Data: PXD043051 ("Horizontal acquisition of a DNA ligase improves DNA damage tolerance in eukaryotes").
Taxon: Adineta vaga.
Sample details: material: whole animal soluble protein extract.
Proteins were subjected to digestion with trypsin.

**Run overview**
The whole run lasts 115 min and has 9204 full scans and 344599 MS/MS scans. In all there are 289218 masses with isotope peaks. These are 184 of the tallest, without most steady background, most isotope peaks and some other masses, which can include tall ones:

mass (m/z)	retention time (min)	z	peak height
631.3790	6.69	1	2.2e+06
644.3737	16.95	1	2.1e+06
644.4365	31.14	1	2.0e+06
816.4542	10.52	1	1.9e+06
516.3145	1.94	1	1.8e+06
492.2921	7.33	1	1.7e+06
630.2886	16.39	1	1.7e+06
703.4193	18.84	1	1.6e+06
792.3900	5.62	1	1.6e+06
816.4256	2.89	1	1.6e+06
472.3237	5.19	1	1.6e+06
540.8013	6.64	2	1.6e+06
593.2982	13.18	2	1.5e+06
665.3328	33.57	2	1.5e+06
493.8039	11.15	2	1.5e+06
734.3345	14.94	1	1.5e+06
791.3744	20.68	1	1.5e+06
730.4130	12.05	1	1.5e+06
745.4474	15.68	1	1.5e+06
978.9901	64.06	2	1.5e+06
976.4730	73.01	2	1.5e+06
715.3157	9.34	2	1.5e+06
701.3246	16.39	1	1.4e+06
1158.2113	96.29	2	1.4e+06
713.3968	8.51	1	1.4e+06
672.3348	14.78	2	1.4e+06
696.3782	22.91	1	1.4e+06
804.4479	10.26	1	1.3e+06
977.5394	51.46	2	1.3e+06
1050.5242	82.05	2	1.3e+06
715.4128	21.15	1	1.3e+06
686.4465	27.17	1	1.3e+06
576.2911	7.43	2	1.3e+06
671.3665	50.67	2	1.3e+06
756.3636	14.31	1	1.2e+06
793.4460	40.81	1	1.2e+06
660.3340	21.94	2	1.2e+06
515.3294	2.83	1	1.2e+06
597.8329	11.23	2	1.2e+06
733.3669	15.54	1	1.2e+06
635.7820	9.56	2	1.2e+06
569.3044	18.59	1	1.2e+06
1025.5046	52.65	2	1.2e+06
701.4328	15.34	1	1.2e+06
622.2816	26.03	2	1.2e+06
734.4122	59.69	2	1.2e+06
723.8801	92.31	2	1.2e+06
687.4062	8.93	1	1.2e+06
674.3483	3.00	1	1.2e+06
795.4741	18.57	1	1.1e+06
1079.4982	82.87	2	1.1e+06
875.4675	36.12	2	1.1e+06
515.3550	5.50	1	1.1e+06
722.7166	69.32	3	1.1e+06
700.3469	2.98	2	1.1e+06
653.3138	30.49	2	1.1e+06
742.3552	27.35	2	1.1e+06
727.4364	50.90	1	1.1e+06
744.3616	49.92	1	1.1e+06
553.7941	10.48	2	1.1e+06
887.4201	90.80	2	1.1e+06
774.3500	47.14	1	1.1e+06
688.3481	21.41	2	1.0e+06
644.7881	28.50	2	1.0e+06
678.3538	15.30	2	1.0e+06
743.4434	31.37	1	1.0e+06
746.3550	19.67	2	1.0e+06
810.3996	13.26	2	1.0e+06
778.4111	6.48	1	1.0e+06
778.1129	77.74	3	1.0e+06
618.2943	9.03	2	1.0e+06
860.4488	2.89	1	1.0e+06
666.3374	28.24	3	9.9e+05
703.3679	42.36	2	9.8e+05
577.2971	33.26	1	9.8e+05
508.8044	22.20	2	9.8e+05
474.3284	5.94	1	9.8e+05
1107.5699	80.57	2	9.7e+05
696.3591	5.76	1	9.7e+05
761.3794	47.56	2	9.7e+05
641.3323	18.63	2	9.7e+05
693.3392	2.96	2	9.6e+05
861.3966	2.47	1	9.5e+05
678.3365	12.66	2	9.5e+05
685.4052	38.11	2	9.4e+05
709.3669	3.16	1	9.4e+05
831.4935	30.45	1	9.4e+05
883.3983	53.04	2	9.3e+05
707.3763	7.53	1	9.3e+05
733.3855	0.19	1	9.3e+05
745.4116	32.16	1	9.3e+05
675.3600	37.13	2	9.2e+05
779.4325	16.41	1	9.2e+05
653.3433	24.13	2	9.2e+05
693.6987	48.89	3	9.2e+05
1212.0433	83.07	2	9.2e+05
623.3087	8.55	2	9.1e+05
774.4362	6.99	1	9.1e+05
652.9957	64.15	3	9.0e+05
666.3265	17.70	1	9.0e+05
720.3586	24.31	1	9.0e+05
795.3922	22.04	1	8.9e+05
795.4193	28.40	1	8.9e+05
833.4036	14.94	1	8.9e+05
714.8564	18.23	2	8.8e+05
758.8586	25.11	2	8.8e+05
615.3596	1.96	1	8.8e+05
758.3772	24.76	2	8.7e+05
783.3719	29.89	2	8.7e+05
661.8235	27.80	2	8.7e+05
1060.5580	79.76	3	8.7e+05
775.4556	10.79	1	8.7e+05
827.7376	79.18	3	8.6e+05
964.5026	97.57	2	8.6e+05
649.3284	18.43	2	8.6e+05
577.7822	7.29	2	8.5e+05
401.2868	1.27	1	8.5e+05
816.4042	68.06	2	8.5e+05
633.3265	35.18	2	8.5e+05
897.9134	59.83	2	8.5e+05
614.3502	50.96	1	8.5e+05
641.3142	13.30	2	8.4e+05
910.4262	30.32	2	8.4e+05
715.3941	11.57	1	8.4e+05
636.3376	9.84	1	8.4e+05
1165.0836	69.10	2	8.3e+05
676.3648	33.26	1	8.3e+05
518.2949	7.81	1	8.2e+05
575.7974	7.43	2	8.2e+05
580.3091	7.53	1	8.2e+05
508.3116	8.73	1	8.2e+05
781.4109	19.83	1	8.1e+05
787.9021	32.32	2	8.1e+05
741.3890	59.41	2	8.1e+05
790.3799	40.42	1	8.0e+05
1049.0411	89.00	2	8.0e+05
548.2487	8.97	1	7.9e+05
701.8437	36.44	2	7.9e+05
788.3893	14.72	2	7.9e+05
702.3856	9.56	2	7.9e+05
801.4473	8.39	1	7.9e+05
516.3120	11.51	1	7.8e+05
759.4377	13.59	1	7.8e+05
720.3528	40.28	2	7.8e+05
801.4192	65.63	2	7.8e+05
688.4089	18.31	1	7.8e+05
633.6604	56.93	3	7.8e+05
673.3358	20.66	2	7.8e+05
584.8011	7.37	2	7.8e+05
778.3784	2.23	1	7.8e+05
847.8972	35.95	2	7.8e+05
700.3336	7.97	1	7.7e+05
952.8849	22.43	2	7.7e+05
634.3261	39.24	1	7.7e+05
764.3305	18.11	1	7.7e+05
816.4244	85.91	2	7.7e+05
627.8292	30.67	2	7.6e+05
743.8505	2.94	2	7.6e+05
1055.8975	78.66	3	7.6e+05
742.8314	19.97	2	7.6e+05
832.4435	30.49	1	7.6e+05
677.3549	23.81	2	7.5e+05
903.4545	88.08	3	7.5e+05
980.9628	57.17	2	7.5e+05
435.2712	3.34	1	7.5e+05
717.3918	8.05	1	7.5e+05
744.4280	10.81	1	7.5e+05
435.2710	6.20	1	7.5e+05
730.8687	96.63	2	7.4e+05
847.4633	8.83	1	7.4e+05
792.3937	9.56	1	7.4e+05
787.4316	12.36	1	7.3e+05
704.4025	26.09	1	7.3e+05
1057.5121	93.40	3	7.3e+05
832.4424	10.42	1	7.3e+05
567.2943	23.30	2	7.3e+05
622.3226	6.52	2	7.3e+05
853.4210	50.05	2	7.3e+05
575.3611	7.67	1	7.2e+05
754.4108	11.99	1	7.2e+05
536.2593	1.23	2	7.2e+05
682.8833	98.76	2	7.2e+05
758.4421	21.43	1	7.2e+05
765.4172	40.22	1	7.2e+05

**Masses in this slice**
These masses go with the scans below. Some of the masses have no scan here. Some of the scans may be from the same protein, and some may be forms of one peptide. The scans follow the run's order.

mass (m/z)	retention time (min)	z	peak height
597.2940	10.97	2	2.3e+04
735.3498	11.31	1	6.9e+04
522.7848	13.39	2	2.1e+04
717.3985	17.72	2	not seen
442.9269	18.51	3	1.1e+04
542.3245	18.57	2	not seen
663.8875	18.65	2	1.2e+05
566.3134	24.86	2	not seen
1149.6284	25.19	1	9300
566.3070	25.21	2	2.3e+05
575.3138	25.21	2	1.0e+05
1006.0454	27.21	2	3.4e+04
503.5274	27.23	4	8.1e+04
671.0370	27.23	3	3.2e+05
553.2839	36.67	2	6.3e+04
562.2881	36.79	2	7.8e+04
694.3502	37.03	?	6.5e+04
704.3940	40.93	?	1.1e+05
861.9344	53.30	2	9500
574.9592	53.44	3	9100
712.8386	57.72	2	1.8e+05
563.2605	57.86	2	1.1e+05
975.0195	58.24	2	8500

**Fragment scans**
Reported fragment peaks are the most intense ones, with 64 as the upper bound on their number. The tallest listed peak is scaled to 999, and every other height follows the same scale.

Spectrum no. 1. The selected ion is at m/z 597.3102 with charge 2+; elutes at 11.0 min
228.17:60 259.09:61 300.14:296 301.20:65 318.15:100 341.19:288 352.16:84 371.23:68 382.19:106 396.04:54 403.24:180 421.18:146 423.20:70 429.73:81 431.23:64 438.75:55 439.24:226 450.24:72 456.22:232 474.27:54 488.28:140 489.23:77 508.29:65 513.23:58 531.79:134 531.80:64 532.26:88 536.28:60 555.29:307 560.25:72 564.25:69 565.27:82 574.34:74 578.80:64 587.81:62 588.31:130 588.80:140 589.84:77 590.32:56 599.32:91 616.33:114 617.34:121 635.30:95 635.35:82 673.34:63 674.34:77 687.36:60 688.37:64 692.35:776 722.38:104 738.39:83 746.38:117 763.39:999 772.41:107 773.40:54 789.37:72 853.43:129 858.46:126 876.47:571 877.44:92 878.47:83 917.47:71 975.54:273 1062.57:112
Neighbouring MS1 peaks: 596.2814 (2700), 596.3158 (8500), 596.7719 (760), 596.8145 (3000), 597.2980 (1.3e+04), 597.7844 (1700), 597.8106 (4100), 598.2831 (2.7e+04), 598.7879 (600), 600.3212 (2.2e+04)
Matches:
  MSVIAHVDHGK (prob. 99%)
Ion assignments:
300.14 → b3-18
318.15 → b3
341.19 → y3
352.16 → internal HVD
371.23 → internal SVIA
382.19 → y7(2+)
423.20 → internal AHVD
429.73 → y8-18(2+)
431.23 → b4
438.75 → y8(2+)
456.22 → y4
488.28 → y9(2+)
531.79 → y10(2+)
555.29 → y5
588.31 → precursor-18(2+)
588.80 → precursor-17(2+)
674.34 → y6-18
692.35 → y6
738.39 → b7
763.39 → y7
853.43 → b8
858.46 → y8-18
876.47 → y8
975.54 → y9
1062.57 → y10

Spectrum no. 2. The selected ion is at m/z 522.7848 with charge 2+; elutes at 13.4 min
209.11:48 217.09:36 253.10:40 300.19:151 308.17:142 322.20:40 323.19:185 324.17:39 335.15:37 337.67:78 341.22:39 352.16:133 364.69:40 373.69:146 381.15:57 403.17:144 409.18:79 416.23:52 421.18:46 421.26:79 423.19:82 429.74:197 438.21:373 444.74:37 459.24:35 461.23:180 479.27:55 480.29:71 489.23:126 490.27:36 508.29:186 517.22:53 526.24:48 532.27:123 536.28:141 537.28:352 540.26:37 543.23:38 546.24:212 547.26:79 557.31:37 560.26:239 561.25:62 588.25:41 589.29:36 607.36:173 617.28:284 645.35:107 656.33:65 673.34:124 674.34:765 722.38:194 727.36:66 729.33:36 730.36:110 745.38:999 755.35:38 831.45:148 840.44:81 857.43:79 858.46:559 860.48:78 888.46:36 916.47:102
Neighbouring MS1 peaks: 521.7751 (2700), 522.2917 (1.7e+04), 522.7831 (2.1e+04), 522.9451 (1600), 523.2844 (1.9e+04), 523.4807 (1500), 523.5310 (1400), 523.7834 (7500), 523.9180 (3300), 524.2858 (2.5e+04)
Matches: unidentified

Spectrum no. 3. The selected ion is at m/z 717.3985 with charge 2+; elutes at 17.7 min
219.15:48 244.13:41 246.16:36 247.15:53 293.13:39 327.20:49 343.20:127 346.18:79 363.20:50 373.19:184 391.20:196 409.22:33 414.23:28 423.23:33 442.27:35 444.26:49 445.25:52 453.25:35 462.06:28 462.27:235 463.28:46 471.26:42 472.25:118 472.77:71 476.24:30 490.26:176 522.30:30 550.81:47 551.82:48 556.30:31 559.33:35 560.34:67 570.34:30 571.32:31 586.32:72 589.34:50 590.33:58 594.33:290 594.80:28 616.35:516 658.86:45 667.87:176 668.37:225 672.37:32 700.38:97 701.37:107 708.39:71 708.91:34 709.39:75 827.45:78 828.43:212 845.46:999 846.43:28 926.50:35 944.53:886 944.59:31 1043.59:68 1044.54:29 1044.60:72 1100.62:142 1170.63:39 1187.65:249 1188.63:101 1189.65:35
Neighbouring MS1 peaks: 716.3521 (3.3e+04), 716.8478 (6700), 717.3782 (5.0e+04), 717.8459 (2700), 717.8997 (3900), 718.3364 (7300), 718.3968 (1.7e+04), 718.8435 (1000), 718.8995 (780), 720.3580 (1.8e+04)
Matches:
  VFSGVVQTGQK[Carbamidomethyl]AR (prob. 70%)
Ion assignments:
219.15 → a2
246.16 → y2
343.20 → internal SGVV
363.20 → a4
373.19 → b4-18
391.20 → b4
414.23 → y7-18(2+)
423.23 → y7(2+)
462.27 → a5
472.25 → b5-18
472.77 → y8(2+)
490.26 → b5
522.30 → y9(2+)
550.81 → y10(2+)
559.33 → y4
571.32 → b6-18
589.34 → b6
594.33 → y11(2+)
616.35 → y5
658.86 → y12-18(2+)
667.87 → y12(2+)
668.37 → y12(2+) 13C
700.38 → b7-17
708.39 → precursor-18(2+)
827.45 → y7-18
828.43 → y7-17
845.46 → y7
926.50 → y8-18
944.53 → y8
1043.59 → y9
1100.62 → y10
1170.63 → b11-18
1187.65 → y11
1188.63 → b11

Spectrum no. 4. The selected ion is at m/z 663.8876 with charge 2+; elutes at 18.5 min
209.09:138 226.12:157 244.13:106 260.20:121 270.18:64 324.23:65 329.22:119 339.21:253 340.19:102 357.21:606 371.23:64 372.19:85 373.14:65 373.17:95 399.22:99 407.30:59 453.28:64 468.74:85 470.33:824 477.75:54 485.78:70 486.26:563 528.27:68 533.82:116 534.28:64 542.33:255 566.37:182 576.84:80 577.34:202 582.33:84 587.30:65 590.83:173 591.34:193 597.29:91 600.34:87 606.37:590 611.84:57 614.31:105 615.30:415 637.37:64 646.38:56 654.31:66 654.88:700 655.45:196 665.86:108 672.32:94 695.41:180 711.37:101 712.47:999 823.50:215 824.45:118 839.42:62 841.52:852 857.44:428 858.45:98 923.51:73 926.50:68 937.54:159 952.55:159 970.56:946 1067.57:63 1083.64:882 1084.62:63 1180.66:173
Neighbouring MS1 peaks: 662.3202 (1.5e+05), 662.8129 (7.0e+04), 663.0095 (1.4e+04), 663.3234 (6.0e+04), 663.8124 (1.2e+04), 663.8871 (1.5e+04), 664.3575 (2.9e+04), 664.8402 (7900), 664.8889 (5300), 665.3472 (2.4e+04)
Matches:
  DKLEEGGKPLLK (prob. 99%)
Ion assignments:
226.12 → b2-18
244.13 → b2
260.20 → y2
324.23 → internal PLL
329.22 → a3
339.21 → b3-18
340.19 → b3-17
357.21 → b3
372.19 → internal EGGK
373.14 → internal EEGG
468.74 → b9-18(2+)
470.33 → y4
477.75 → b9(2+)
485.78 → y9(2+)
486.26 → b4
533.82 → y10-17(2+)
542.33 → y10(2+)
582.33 → b11-17(2+)
587.30 → a5
590.83 → b11(2+)
591.34 → b11(2+) 13C
597.29 → b5-18
606.37 → y11(2+)
615.30 → b5
654.31 → b6-18
654.88 → precursor-18(2+)
655.45 → y6
672.32 → b6
712.47 → y7
823.50 → y8-18
839.42 → b8-18
841.52 → y8
857.44 → b8
952.55 → y9-18
970.56 → y9
1067.57 → b10
1083.64 → y10
1180.66 → b11

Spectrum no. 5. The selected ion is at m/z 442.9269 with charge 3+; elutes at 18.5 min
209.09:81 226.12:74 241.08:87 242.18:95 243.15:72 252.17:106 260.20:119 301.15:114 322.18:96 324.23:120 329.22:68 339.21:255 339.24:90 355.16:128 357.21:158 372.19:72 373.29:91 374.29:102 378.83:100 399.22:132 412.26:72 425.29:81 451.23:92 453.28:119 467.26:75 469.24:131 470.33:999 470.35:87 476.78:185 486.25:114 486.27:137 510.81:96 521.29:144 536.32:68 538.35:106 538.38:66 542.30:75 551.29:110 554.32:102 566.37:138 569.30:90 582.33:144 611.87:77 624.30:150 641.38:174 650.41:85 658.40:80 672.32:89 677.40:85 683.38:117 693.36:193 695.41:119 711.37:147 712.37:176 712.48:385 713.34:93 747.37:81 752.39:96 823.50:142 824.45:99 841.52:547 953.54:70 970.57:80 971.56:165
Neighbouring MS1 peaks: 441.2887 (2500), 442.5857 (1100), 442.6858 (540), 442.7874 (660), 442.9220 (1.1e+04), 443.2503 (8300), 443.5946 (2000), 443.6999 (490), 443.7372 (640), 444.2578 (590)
The same neutral mass as scan 4, at another charge and at about the same time. Recurring here: that scan's b3, b4, b6, y2, y4, y7, y8 and y9.
Matches:
  DKLEEGGKPLLK (prob. 99%)
Ion assignments:
226.12 → b2-18
242.18 → y2-18
243.15 → internal GGK
260.20 → y2
329.22 → a3
339.21 → b3-18
339.24 → internal KPL
357.21 → b3
373.29 → y3
412.26 → y8-18(2+)
469.24 → b9-17(2+)
470.33 → y4
476.78 → y9-18(2+)
486.25 → b4
582.33 → b11-17(2+)
672.32 → b6
712.48 → y7
823.50 → y8-18
841.52 → y8
953.54 → y9-17
970.57 → y9

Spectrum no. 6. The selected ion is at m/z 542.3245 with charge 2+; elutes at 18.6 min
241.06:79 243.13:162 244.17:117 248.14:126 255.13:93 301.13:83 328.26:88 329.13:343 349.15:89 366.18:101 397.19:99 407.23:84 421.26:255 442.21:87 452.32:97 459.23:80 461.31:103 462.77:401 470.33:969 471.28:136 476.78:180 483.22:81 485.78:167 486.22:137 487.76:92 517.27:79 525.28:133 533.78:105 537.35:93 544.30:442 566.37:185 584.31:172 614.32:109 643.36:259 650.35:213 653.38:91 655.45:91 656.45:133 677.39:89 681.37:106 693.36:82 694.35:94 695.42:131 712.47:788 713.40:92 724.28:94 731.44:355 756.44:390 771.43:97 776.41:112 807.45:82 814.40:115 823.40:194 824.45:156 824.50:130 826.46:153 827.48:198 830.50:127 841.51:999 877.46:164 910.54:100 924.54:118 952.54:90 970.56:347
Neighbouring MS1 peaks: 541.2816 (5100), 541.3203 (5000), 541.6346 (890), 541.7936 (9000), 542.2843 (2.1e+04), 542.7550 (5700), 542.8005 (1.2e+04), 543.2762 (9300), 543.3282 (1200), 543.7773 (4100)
Against scan 5, the neutral mass is about 243.12 Da lighter. Recurring here: scan 5's y4, y7, y8 and y9.
Matches:
  LEEGGKPLLK (prob. 99%)
Ion assignments:
243.13 → b2
421.26 → y8(2+)
470.33 → y4
476.78 → y9-18(2+)
485.78 → y9(2+)
486.22 → b5
655.45 → y6
693.36 → b7-18
712.47 → y7
824.45 → b8
841.51 → y8
952.54 → y9-18
970.56 → y9

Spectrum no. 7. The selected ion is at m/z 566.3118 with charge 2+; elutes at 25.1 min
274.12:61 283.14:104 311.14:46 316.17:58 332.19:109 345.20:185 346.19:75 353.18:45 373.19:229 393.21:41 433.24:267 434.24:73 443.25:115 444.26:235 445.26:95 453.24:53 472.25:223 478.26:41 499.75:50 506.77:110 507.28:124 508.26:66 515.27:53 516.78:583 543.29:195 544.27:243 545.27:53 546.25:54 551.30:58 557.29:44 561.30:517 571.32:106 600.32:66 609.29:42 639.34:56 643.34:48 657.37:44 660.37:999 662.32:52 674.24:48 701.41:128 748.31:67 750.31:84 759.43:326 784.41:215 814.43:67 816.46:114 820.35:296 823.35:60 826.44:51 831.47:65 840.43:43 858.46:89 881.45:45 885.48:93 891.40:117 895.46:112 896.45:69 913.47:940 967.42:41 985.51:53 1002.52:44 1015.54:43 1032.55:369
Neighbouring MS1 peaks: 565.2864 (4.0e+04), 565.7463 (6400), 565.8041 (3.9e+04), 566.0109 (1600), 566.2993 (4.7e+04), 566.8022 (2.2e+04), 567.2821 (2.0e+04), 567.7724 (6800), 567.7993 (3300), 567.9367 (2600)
Matches:
  VFS[Dehydrated]GVVQTGQK (prob. 90%)
Ion assignments:
274.12 → internal FS[Dehydrated]G
316.17 → b3
332.19 → y3
373.19 → b4
433.24 → y4
434.24 → y9-18(2+)
443.25 → y9(2+)
472.25 → b5
508.26 → y10-17(2+)
516.78 → y10(2+)
543.29 → y5-18
544.27 → y5-17
561.30 → y5
571.32 → b6
643.34 → y6-17
660.37 → y6
759.43 → y7
816.46 → y8
840.43 → b9-17
885.48 → y9
985.51 → b10
1032.55 → y10

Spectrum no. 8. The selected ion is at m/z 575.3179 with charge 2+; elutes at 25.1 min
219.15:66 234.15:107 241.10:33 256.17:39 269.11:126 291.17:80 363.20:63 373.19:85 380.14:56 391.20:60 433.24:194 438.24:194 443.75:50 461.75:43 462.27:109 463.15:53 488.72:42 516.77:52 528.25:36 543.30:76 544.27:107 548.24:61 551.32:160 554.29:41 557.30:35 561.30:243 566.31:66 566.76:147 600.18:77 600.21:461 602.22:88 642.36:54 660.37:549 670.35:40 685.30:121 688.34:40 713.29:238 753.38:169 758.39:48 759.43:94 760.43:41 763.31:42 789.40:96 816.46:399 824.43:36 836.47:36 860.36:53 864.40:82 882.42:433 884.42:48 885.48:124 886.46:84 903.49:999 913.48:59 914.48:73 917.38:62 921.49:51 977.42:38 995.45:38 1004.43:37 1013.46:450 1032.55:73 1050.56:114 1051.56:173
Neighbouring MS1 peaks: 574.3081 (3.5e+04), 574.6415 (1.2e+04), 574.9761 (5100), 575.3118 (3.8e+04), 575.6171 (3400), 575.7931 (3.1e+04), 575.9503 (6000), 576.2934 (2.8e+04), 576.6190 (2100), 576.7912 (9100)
Compared with scan 7, this peptide measures about 18.01 Da heavier. Recurring here: scan 7's y4, y5, y6, y7 and y8. Moved by the same mass: that scan's b4 to 391.20, y9 to 903.49, y10 to 1050.56.
Matches:
  VFSGVVQTGQK (prob. 99%)
Ion assignments:
219.15 → a2
363.20 → a4
373.19 → b4-18
391.20 → b4
433.24 → y4
516.77 → y10-18(2+)
543.30 → y5-18
544.27 → y5-17
561.30 → y5
566.31 → precursor-18(2+)
642.36 → y6-18
660.37 → y6
759.43 → y7
816.46 → y8
885.48 → y9-18
886.46 → y9-17
903.49 → y9
1032.55 → y10-18
1050.56 → y10
Likely also present: HMESDIFGSK, charge 2, m/z 575.77; its peaks: y2 234.15, b2 269.11, y3 291.17, y4 438.24, y5 551.32, b5 600.21, b6 713.29, y7 753.38, b7 860.36, y8 882.42, b8 917.38, y9 1013.46

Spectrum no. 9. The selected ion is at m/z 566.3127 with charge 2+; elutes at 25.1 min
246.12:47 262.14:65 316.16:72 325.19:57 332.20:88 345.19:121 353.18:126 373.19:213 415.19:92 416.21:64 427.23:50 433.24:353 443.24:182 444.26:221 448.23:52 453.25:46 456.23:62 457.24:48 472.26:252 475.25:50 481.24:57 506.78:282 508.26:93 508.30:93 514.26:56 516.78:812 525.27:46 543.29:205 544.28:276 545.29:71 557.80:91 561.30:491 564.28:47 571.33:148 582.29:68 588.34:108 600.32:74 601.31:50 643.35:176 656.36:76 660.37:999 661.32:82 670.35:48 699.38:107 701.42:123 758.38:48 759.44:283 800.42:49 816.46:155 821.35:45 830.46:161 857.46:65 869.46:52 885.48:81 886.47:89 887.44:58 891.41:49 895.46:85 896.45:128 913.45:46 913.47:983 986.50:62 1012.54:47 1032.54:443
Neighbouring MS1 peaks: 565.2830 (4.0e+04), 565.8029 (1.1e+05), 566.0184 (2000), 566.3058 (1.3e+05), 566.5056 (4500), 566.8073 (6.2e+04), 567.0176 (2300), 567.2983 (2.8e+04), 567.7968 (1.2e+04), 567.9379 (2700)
Same precursor as scan 7 and at about the same time. Shared peaks include that scan's y5, y6, y7, y8, y9, y9(2+), y10 and y10(2+).
Matches:
  VFS[Dehydrated]GVVQTGQK (prob. 90%)
Ion assignments:
316.16 → b3
325.19 → internal S[Dehydrated]GVV
332.20 → y3
345.19 → a4
373.19 → b4
415.19 → internal QTGQ
416.21 → y4-17
433.24 → y4
443.24 → y9(2+)
444.26 → a5
472.26 → b5
508.26 → y10-17(2+)
516.78 → y10(2+)
543.29 → y5-18
544.28 → y5-17
557.80 → precursor-17(2+)
561.30 → y5
571.33 → b6
643.35 → y6-17
660.37 → y6
699.38 → b7
759.44 → y7
800.42 → b8
816.46 → y8
857.46 → b9
885.48 → y9
1032.54 → y10

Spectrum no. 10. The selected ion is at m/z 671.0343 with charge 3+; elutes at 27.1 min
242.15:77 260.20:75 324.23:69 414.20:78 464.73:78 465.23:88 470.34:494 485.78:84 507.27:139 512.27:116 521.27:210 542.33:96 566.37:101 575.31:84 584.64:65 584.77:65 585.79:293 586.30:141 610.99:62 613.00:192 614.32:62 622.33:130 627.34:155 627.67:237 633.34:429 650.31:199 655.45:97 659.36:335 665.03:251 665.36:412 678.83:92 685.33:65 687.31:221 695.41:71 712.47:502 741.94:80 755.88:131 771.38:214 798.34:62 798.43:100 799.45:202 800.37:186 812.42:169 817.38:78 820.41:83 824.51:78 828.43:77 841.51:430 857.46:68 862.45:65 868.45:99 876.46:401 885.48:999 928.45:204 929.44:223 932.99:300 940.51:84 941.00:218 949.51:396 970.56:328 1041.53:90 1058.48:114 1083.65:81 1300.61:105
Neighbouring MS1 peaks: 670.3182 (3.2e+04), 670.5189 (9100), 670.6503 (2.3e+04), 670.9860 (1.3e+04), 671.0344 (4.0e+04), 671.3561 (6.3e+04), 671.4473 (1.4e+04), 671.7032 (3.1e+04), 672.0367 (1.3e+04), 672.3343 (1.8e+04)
Against scan 4, this peptide measures about 684.32 Da heavier. Shared peaks include that scan's y4, y6, y7, y8, y9, y9(2+), y10 and y10(2+). Shifted by that mass, divided by the ion's charge: scan 4's b2 to 928.45 (b8 here), b3 to 1041.53 (b9 here), b11(2+) to 932.99 (b17(2+) here).
Matches:
  LQGDDRDKLEEGGKPLLK (prob. 99%)
Ion assignments:
242.15 → b2
260.20 → y2
414.20 → b4
464.73 → b8(2+)
465.23 → b8(2+) 13C
470.34 → y4
485.78 → y9(2+)
512.27 → b9-18(2+)
521.27 → b9(2+)
542.33 → y10(2+)
585.79 → b10(2+)
633.34 → y17(3+)
650.31 → b11(2+)
655.45 → y6
665.03 → precursor-18(3+)
665.36 → precursor-17(3+)
678.83 → b12(2+)
685.33 → b6
712.47 → y7
741.94 → y13(2+)
771.38 → b14(2+)
799.45 → y14(2+)
800.37 → b7
841.51 → y8
876.46 → b16(2+)
885.48 → y16(2+)
928.45 → b8
932.99 → b17(2+)
940.51 → y17-18(2+)
941.00 → y17-17(2+)
949.51 → y17(2+)
970.56 → y9
1041.53 → b9
1083.65 → y10

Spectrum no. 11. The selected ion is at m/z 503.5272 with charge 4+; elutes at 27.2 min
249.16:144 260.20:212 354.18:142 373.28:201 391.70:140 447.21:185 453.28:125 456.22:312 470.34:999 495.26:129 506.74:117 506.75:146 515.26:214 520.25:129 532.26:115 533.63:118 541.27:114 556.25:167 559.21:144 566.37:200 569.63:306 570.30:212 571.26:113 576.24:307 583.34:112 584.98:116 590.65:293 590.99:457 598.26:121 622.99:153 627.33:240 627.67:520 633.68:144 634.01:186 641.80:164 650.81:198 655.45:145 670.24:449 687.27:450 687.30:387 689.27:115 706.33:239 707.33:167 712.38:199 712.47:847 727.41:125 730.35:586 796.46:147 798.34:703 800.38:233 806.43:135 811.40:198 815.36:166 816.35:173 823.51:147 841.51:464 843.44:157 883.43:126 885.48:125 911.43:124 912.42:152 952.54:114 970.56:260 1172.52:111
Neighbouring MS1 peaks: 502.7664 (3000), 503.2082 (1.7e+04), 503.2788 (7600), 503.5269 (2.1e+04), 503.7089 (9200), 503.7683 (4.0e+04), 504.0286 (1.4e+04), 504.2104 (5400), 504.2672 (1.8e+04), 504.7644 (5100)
The same neutral mass as scan 10, in a different charge state and at about the same time. Recurring here: that scan's y2, y4, y6, y7, y8, y9 and y16(2+).
Matches:
  LQGDDRDKLEEGGKPLLK (prob. 99%)
Ion assignments:
260.20 → y2
373.28 → y3
456.22 → b8-17(2+)
470.34 → y4
515.26 → internal DRDK
590.65 → y16(3+)
590.99 → y16(3+) 13C
641.80 → b11-17(2+)
655.45 → y6
707.33 → b13(2+)
712.47 → y7
811.40 → b15-17(2+)
823.51 → y8-18
841.51 → y8
885.48 → y16(2+)
911.43 → b8-17
952.54 → y9-18
970.56 → y9

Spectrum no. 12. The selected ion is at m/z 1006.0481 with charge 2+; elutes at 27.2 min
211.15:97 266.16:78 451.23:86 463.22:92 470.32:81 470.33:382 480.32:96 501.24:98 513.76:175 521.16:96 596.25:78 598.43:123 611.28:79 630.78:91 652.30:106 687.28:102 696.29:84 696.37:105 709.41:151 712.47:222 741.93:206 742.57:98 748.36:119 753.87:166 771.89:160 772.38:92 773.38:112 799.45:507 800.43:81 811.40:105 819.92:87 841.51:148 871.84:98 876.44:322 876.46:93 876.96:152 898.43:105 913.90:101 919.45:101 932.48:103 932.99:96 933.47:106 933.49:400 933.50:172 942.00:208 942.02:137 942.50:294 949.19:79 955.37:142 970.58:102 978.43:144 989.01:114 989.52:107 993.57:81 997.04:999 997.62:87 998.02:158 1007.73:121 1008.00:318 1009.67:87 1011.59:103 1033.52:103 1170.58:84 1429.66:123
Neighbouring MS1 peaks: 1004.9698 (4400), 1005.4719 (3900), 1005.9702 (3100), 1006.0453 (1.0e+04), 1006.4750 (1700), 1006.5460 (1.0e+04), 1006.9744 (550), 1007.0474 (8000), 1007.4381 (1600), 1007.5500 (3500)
The same neutral mass as scan 10, at another charge and at about the same time. Shared peaks include scan 10's b16(2+), b17(2+), y4, y7, y8 and y14(2+).
Matches:
  LQGDDRDKLEEGGKPLLK (prob. 98%)
Ion assignments:
470.33 → y4
598.43 → y5
712.47 → y7
799.45 → y14(2+)
811.40 → b15-17(2+)
819.92 → b15(2+)
841.51 → y8
876.44 → b16(2+)
876.46 → y16-18(2+)
876.96 → y16-17(2+)
932.99 → b17(2+)
933.50 → b17(2+) 13C
997.04 → precursor-18(2+)
1170.58 → b10

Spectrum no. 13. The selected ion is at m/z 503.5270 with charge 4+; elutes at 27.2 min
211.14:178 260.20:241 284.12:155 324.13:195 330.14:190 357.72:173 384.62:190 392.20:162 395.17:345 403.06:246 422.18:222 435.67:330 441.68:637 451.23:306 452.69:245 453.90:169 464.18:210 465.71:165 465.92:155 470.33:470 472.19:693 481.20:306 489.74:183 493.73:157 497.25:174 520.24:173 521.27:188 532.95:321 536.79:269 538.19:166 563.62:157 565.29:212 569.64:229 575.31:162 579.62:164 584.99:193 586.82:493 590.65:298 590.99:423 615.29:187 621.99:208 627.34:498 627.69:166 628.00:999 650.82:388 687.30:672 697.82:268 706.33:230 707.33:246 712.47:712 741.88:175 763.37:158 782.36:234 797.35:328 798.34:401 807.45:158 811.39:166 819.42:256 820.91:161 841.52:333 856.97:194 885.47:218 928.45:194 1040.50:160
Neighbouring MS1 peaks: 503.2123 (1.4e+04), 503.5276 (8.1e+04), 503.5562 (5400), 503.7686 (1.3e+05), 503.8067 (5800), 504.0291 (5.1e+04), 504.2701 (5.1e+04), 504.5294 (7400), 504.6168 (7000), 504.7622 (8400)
Same precursor as scan 11 and at about the same time. Shared peaks include that scan's b13(2+), y2, y4, y7, y8, y16(2+) and y16(3+).
Matches:
  LQGDDRDKLEEGGKPLLK (prob. 99%)
Ion assignments:
260.20 → y2
470.33 → y4
521.27 → b9(2+)
590.65 → y16(3+)
590.99 → y16(3+) 13C
707.33 → b13(2+)
712.47 → y7
811.39 → b15-17(2+)
841.52 → y8
856.97 → y15(2+)
885.47 → y16(2+)
928.45 → b8

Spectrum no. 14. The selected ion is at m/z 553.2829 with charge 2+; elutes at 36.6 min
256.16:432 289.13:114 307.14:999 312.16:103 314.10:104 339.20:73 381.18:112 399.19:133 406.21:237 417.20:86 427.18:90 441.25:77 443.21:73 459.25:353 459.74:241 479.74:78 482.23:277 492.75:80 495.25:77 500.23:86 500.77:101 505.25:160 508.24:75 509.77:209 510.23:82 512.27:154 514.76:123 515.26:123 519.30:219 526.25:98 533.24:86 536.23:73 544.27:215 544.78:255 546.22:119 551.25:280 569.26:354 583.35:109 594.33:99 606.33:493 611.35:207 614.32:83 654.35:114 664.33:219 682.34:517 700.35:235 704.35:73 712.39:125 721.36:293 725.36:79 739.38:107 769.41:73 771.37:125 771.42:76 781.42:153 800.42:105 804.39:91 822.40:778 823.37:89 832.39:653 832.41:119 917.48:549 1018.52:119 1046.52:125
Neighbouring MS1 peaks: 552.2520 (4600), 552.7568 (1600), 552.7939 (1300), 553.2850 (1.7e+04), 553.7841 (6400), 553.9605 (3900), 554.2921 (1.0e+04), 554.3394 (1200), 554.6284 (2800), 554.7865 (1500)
Matches:
  ST[Dehydrated]LTDSLVC[Carbamidomethyl]K (prob. 45%)
  STLT[Dehydrated]DSLVC[Carbamidomethyl]K (prob. 5%)
  S[Dehydrated]TLTDSLVC[Carbamidomethyl]K (prob. 5%)
The peaks do not settle the modification site.
Ion assignments under the best match:
256.16 → a3
307.14 → y2
406.21 → y3
417.20 → internal LTDS
459.25 → y8-18(2+)
459.74 → y8-17(2+)
482.23 → b5-18
500.23 → b5
500.77 → y9-18(2+)
509.77 → y9(2+)
519.30 → y4
544.27 → precursor-18(2+)
544.78 → precursor-17(2+)
569.26 → b6-18
606.33 → y5
682.34 → b7-18
700.35 → b7
721.36 → y6
781.42 → b8-18
804.39 → y7-18
822.40 → y7
917.48 → y8-18
1018.52 → y9

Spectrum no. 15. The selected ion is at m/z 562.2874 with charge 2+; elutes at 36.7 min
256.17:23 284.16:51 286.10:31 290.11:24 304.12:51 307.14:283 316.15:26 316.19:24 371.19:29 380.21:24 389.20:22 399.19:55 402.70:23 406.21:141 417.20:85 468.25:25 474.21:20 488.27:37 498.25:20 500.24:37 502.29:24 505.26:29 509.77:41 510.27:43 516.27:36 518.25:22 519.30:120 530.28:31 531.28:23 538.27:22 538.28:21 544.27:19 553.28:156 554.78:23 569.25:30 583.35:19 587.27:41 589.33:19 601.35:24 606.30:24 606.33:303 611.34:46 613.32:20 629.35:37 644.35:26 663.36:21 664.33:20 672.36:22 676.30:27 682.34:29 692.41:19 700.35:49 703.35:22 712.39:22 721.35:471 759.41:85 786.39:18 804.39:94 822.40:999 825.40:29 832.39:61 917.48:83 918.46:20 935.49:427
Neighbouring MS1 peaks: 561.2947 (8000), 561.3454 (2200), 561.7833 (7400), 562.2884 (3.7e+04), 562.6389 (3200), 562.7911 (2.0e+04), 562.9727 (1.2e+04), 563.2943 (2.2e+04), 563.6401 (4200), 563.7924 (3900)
Matches:
  STLTDSLVC[Carbamidomethyl]K (prob. 99%)
Ion assignments:
284.16 → b3-18
286.10 → internal TDS-18
290.11 → y2-17
304.12 → internal TDS
307.14 → y2
316.15 → internal DSL
316.19 → internal TLT
402.70 → y7-18(2+)
406.21 → y3
417.20 → internal LTDS
468.25 → y8(2+)
500.24 → b5-18
509.77 → y9-18(2+)
510.27 → y9-18(2+) 13C
518.25 → b5
519.30 → y4
553.28 → precursor-18(2+)
587.27 → b6-18
606.33 → y5
700.35 → b7-18
703.35 → y6-18
721.35 → y6
804.39 → y7-18
822.40 → y7
917.48 → y8-18
918.46 → y8-17
935.49 → y8

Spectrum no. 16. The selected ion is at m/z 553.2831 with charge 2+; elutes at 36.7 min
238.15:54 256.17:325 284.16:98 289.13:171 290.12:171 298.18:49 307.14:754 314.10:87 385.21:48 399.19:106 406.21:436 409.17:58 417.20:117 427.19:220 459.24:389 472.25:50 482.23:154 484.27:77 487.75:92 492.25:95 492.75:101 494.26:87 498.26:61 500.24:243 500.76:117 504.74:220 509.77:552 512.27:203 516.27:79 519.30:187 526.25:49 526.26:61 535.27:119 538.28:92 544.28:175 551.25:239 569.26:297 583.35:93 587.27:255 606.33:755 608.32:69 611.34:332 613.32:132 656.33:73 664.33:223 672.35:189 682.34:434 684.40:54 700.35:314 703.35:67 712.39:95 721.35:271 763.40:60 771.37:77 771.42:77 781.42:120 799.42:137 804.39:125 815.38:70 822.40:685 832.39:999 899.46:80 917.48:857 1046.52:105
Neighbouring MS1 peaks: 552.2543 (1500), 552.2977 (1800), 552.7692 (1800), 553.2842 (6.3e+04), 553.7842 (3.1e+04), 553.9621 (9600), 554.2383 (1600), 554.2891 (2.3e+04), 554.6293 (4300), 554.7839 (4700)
Relative to scan 15, this peptide measures about 18.01 Da lighter. Shared peaks include scan 15's y2, y3, y4, y5 and y6. Shifted by that mass, divided by the ion's charge: that scan's b5 to 500.24, y7 to 804.39, y8 to 917.48, y8(2+) to 459.24.
Matches:
  STLT[Dehydrated]DSLVC[Carbamidomethyl]K (prob. 60%)
Ion assignments:
284.16 → b3-18
289.13 → y2-18
290.12 → y2-17
298.18 → internal TLT[Dehydrated]
307.14 → y2
385.21 → b4
399.19 → internal LT[Dehydrated]DS
406.21 → y3
459.24 → y8(2+)
482.23 → b5-18
500.24 → b5
500.76 → y9-18(2+)
509.77 → y9(2+)
519.30 → y4
544.28 → precursor-18(2+)
569.26 → b6-18
587.27 → b6
606.33 → y5
672.35 → a7
682.34 → b7-18
700.35 → b7
703.35 → y6-18
721.35 → y6
771.42 → a8
781.42 → b8-18
799.42 → b8
804.39 → y7
899.46 → y8-18
917.48 → y8

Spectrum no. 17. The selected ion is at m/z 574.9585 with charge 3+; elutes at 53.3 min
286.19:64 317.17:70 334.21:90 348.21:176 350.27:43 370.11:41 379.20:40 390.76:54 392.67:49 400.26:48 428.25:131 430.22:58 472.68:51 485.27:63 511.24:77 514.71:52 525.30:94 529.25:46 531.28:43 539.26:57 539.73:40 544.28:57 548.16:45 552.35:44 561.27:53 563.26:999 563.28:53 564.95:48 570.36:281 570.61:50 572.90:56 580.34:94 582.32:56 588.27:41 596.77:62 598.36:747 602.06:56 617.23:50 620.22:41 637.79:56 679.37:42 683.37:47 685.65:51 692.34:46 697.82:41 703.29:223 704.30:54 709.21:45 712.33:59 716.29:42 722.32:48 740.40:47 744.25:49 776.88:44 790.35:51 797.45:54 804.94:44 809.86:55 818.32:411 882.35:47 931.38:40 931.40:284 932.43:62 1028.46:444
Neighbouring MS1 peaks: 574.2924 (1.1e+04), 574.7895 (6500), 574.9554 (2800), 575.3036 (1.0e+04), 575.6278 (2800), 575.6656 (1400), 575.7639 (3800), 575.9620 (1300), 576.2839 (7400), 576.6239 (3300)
Matches:
  GLKEGIPPLDDYYDK (prob. 99%)
Ion assignments:
348.21 → b7(2+)
400.26 → a4
428.25 → b4
485.27 → b5
563.26 → y9(2+)
570.36 → a6
580.34 → b6-18
588.27 → y4
598.36 → b6
703.29 → y5
776.88 → y13(2+)
818.32 → y6
931.40 → y7
1028.46 → y8

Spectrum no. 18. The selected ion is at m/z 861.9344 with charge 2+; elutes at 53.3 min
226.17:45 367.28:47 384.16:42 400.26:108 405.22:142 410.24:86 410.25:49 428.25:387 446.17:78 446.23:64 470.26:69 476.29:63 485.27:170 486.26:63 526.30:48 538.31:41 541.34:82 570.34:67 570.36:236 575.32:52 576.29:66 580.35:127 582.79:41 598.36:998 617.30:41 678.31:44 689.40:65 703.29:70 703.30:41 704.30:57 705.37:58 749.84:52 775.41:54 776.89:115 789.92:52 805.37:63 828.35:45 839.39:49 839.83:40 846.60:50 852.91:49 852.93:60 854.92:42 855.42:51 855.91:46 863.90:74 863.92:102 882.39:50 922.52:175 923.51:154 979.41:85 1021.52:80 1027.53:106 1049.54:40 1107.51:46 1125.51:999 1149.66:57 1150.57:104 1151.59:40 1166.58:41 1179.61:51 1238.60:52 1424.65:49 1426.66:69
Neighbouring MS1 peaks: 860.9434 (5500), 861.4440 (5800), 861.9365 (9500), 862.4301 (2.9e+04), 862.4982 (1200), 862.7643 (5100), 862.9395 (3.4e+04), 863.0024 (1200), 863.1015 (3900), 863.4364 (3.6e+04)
The same neutral mass as scan 17, in a different charge state and at about the same time. Shared peaks include scan 17's b4, b5, b6, y5 and y13(2+).
Matches:
  GLKEGIPPLDDYYDK (prob. 90%)
Ion assignments:
400.26 → a4
410.24 → b4-18
428.25 → b4
485.27 → b5
570.36 → a6
580.35 → b6-18
598.36 → b6
703.29 → y5
776.89 → y13(2+)
852.93 → precursor-18(2+)
1107.51 → y9-18
1125.51 → y9
1238.60 → y10
1424.65 → y12

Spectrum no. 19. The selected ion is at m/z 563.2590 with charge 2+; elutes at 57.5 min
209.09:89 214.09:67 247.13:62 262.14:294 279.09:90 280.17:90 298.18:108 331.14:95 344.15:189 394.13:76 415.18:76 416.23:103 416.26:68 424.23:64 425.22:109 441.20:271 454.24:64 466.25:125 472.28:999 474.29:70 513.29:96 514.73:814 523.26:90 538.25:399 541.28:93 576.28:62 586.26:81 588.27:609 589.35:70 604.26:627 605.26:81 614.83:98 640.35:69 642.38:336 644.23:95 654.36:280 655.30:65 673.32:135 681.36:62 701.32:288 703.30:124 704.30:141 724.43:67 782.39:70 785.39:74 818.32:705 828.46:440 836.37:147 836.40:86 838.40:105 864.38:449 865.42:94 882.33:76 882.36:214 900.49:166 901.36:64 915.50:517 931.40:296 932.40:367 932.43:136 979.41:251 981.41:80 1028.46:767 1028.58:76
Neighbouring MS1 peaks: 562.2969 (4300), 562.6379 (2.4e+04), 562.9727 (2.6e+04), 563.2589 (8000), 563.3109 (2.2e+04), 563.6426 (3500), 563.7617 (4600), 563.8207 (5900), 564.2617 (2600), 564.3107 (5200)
Against scan 17, the neutral mass is about 597.35 Da lighter. Recurring here: scan 17's y4, y5, y6, y7 and y8.
Matches:
  PPLDDYYDK (prob. 99%)
Ion assignments:
262.14 → y2
394.13 → internal DDY
441.20 → internal PLDD
514.73 → y8(2+)
538.25 → b5
588.27 → y4
604.26 → internal PLDDY
673.32 → a6
701.32 → b6
703.30 → y5
818.32 → y6
864.38 → b7
931.40 → y7
979.41 → b8
1028.46 → y8

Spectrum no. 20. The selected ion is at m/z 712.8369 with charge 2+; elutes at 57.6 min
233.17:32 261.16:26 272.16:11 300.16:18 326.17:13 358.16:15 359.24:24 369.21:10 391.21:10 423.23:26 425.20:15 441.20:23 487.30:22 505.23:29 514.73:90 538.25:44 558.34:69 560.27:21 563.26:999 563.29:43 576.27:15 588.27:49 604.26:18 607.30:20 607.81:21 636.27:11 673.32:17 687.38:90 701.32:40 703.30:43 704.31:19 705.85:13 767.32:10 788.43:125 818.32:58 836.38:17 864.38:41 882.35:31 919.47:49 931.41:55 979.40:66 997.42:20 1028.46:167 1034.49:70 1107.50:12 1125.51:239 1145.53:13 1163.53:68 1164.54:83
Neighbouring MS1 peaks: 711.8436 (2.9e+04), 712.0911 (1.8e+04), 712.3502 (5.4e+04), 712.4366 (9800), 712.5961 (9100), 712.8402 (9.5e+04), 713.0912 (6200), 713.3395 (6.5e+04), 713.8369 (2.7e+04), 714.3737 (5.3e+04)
Relative to scan 17, this peptide measures about 298.19 Da lighter. Shared peaks include scan 17's y4, y5, y6, y7, y8 and y9(2+). Shifted by that mass: scan 17's b6 to 300.16 (b3 here).
Matches:
  EGIPPLDDYYDK (prob. 99%)
Ion assignments:
272.16 → a3
300.16 → b3
326.17 → internal PLD
423.23 → internal PPLD
425.20 → y3
441.20 → internal PLDD
514.73 → y8(2+)
538.25 → internal PPLDD
563.26 → y9(2+)
588.27 → y4
604.26 → internal PLDDY
701.32 → internal PPLDDY
703.30 → y5
767.32 → internal PLDDYY
818.32 → y6
931.41 → y7
1028.46 → y8
1107.50 → y9-18
1125.51 → y9
1145.53 → b10-18
1163.53 → b10
1164.54 → b10 13C

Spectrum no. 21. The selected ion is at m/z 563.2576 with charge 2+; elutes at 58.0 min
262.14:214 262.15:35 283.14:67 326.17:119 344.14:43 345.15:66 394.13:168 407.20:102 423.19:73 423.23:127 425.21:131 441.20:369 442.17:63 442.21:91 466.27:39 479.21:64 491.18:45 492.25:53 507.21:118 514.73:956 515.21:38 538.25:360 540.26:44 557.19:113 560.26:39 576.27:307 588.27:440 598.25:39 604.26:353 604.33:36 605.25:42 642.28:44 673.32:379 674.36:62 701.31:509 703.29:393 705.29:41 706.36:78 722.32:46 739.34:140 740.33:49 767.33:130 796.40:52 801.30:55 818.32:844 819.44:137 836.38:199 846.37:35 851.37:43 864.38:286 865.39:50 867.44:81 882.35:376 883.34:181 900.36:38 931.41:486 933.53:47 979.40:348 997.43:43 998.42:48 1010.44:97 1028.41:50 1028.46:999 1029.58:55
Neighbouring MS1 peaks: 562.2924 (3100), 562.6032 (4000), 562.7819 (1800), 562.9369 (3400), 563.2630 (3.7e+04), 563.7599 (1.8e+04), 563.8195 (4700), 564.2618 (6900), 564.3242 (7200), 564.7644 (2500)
The same precursor as scan 19 and at about the same time. The peaks in common include scan 19's b8, y2, y4, y5, y6, y7, y8 and y8(2+).
Matches:
  PPLDDYYDK (prob. 99%)
Ion assignments:
262.14 → y2
326.17 → internal PLD
344.14 → internal LDD
394.13 → internal DDY
407.20 → y3-18
423.23 → b4
425.21 → y3
441.20 → internal PLDD
507.21 → internal LDDY
514.73 → y8(2+)
538.25 → b5
557.19 → internal DDYY
588.27 → y4
604.26 → internal PLDDY
673.32 → a6
701.31 → b6
703.29 → y5
801.30 → y6-17
818.32 → y6
836.38 → a7
846.37 → b7-18
864.38 → b7
931.41 → y7
979.40 → b8
1010.44 → y8-18
1028.46 → y8

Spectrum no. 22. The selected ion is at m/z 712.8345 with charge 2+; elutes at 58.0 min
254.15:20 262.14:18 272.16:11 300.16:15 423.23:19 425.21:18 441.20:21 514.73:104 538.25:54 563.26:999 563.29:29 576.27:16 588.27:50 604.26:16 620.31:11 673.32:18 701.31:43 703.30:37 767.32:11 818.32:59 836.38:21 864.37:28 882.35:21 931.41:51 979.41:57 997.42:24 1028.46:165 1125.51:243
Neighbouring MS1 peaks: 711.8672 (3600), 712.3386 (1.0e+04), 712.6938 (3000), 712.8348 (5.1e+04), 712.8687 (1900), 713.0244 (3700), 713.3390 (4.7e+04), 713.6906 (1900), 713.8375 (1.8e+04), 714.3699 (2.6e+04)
Same precursor as scan 20 and at about the same time. The peaks in common include that scan's y4, y5, y6, y7, y8, y8(2+), y9 and y9(2+).
Matches:
  EGIPPLDDYYDK (prob. 99%)
Ion assignments:
262.14 → y2
272.16 → a3
300.16 → b3
423.23 → internal PPLD
425.21 → y3
441.20 → internal PLDD
514.73 → y8(2+)
538.25 → internal PPLDD
563.26 → y9(2+)
588.27 → y4
604.26 → internal PLDDY
701.31 → internal PPLDDY
703.30 → y5
818.32 → y6
931.41 → y7
1028.46 → y8
1125.51 → y9

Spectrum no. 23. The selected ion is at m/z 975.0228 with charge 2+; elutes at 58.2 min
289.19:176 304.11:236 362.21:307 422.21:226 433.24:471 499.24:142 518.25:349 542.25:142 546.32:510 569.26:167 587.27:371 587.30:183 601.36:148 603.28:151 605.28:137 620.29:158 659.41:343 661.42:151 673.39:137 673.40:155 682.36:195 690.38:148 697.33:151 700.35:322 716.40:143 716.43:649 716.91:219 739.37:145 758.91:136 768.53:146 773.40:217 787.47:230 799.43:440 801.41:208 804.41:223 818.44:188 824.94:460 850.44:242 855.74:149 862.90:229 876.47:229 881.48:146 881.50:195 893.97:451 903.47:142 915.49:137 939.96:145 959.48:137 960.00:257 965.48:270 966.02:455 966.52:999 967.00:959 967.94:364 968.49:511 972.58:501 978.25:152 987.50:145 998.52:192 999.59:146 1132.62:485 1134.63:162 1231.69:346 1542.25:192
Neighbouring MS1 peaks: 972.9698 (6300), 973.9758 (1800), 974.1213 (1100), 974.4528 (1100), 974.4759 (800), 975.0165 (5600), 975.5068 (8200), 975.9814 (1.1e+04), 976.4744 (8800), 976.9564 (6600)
Against scan 15, the neutral mass is about 825.47 Da heavier. Shared peaks include that scan's b5. Shifted by that mass: that scan's y2 to 1132.62 (y10 here), y3 to 1231.69 (y11 here).
Matches:
  STLTDSLVC[Carbamidomethyl]K[Carbamidomethyl]AGIIASQK (prob. 90%)
Ion assignments:
304.11 → internal TDS
362.21 → y3
433.24 → y4
518.25 → b5
546.32 → y5
587.27 → b6-18
605.28 → b6
659.41 → y6
700.35 → b7-18
716.40 → y13(2+)
716.43 → y7
758.91 → b14(2+)
787.47 → y8
799.43 → b8-18
966.02 → precursor-18(2+)
966.52 → precursor-17(2+)
972.58 → y9
1132.62 → y10
1231.69 → y11

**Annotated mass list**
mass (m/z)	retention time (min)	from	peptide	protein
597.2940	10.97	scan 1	MSVIAHVDHGK	Tr-type G domain-containing protein (A0A814UJL4)
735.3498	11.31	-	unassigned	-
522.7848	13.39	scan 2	unassigned	-
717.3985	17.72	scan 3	VFSGVVQTGQK[Carbamidomethyl]AR (uncertain)	a variant or close relative of Tr-type G domain-containing protein (A0A814UJL4), if the peptide is right
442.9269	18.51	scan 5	DKLEEGGKPLLK	a variant or close relative of Tr-type G domain-containing protein (A0A814UJL4)
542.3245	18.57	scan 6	LEEGGKPLLK	a variant or close relative of Tr-type G domain-containing protein (A0A814UJL4)
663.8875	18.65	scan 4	DKLEEGGKPLLK	a variant or close relative of Tr-type G domain-containing protein (A0A814UJL4)
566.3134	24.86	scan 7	VFS[Dehydrated]GVVQTGQK	a variant or close relative of Tr-type G domain-containing protein (A0A814UJL4)
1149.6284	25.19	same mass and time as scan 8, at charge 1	VFSGVVQTGQK	a variant or close relative of Tr-type G domain-containing protein (A0A814UJL4)
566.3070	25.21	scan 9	VFS[Dehydrated]GVVQTGQK	a variant or close relative of Tr-type G domain-containing protein (A0A814UJL4)
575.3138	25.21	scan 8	VFSGVVQTGQK	a variant or close relative of Tr-type G domain-containing protein (A0A814UJL4)
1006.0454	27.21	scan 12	LQGDDRDKLEEGGKPLLK	a variant or close relative of Tr-type G domain-containing protein (A0A814UJL4)
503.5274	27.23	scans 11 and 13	LQGDDRDKLEEGGKPLLK	a variant or close relative of Tr-type G domain-containing protein (A0A814UJL4)
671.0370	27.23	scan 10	LQGDDRDKLEEGGKPLLK	a variant or close relative of Tr-type G domain-containing protein (A0A814UJL4)
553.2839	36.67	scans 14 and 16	STLT[Dehydrated]DSLVC[Carbamidomethyl]K (uncertain)	Tr-type G domain-containing protein (A0A814UJL4), if the peptide is right
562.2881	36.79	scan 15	STLTDSLVC[Carbamidomethyl]K	Tr-type G domain-containing protein (A0A814UJL4)
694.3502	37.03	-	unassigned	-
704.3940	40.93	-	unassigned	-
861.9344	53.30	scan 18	GLKEGIPPLDDYYDK	a variant or close relative of Tr-type G domain-containing protein (A0A814UJL4)
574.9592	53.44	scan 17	GLKEGIPPLDDYYDK	a variant or close relative of Tr-type G domain-containing protein (A0A814UJL4)
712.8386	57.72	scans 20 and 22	EGIPPLDDYYDK	a variant or close relative of Tr-type G domain-containing protein (A0A814UJL4)
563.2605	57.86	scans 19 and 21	PPLDDYYDK	a variant or close relative of Tr-type G domain-containing protein (A0A814UJL4)
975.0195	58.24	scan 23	STLTDSLVC[Carbamidomethyl]K[Carbamidomethyl]AGIIASQK	Tr-type G domain-containing protein (A0A814UJL4)

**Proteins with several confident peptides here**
- Scans 1, 4, 5, 6, 7, 8, 9, 10, 11, 12, 13, 15, 17, 18, 19, 20, 21, 22 and 23: 10 peptides of Tr-type G domain-containing protein (IZO911_LOCUS27086, A0A814UJL4, Adineta steineri) or of its close relatives. Scans 3, 14 and 16 may belong here too.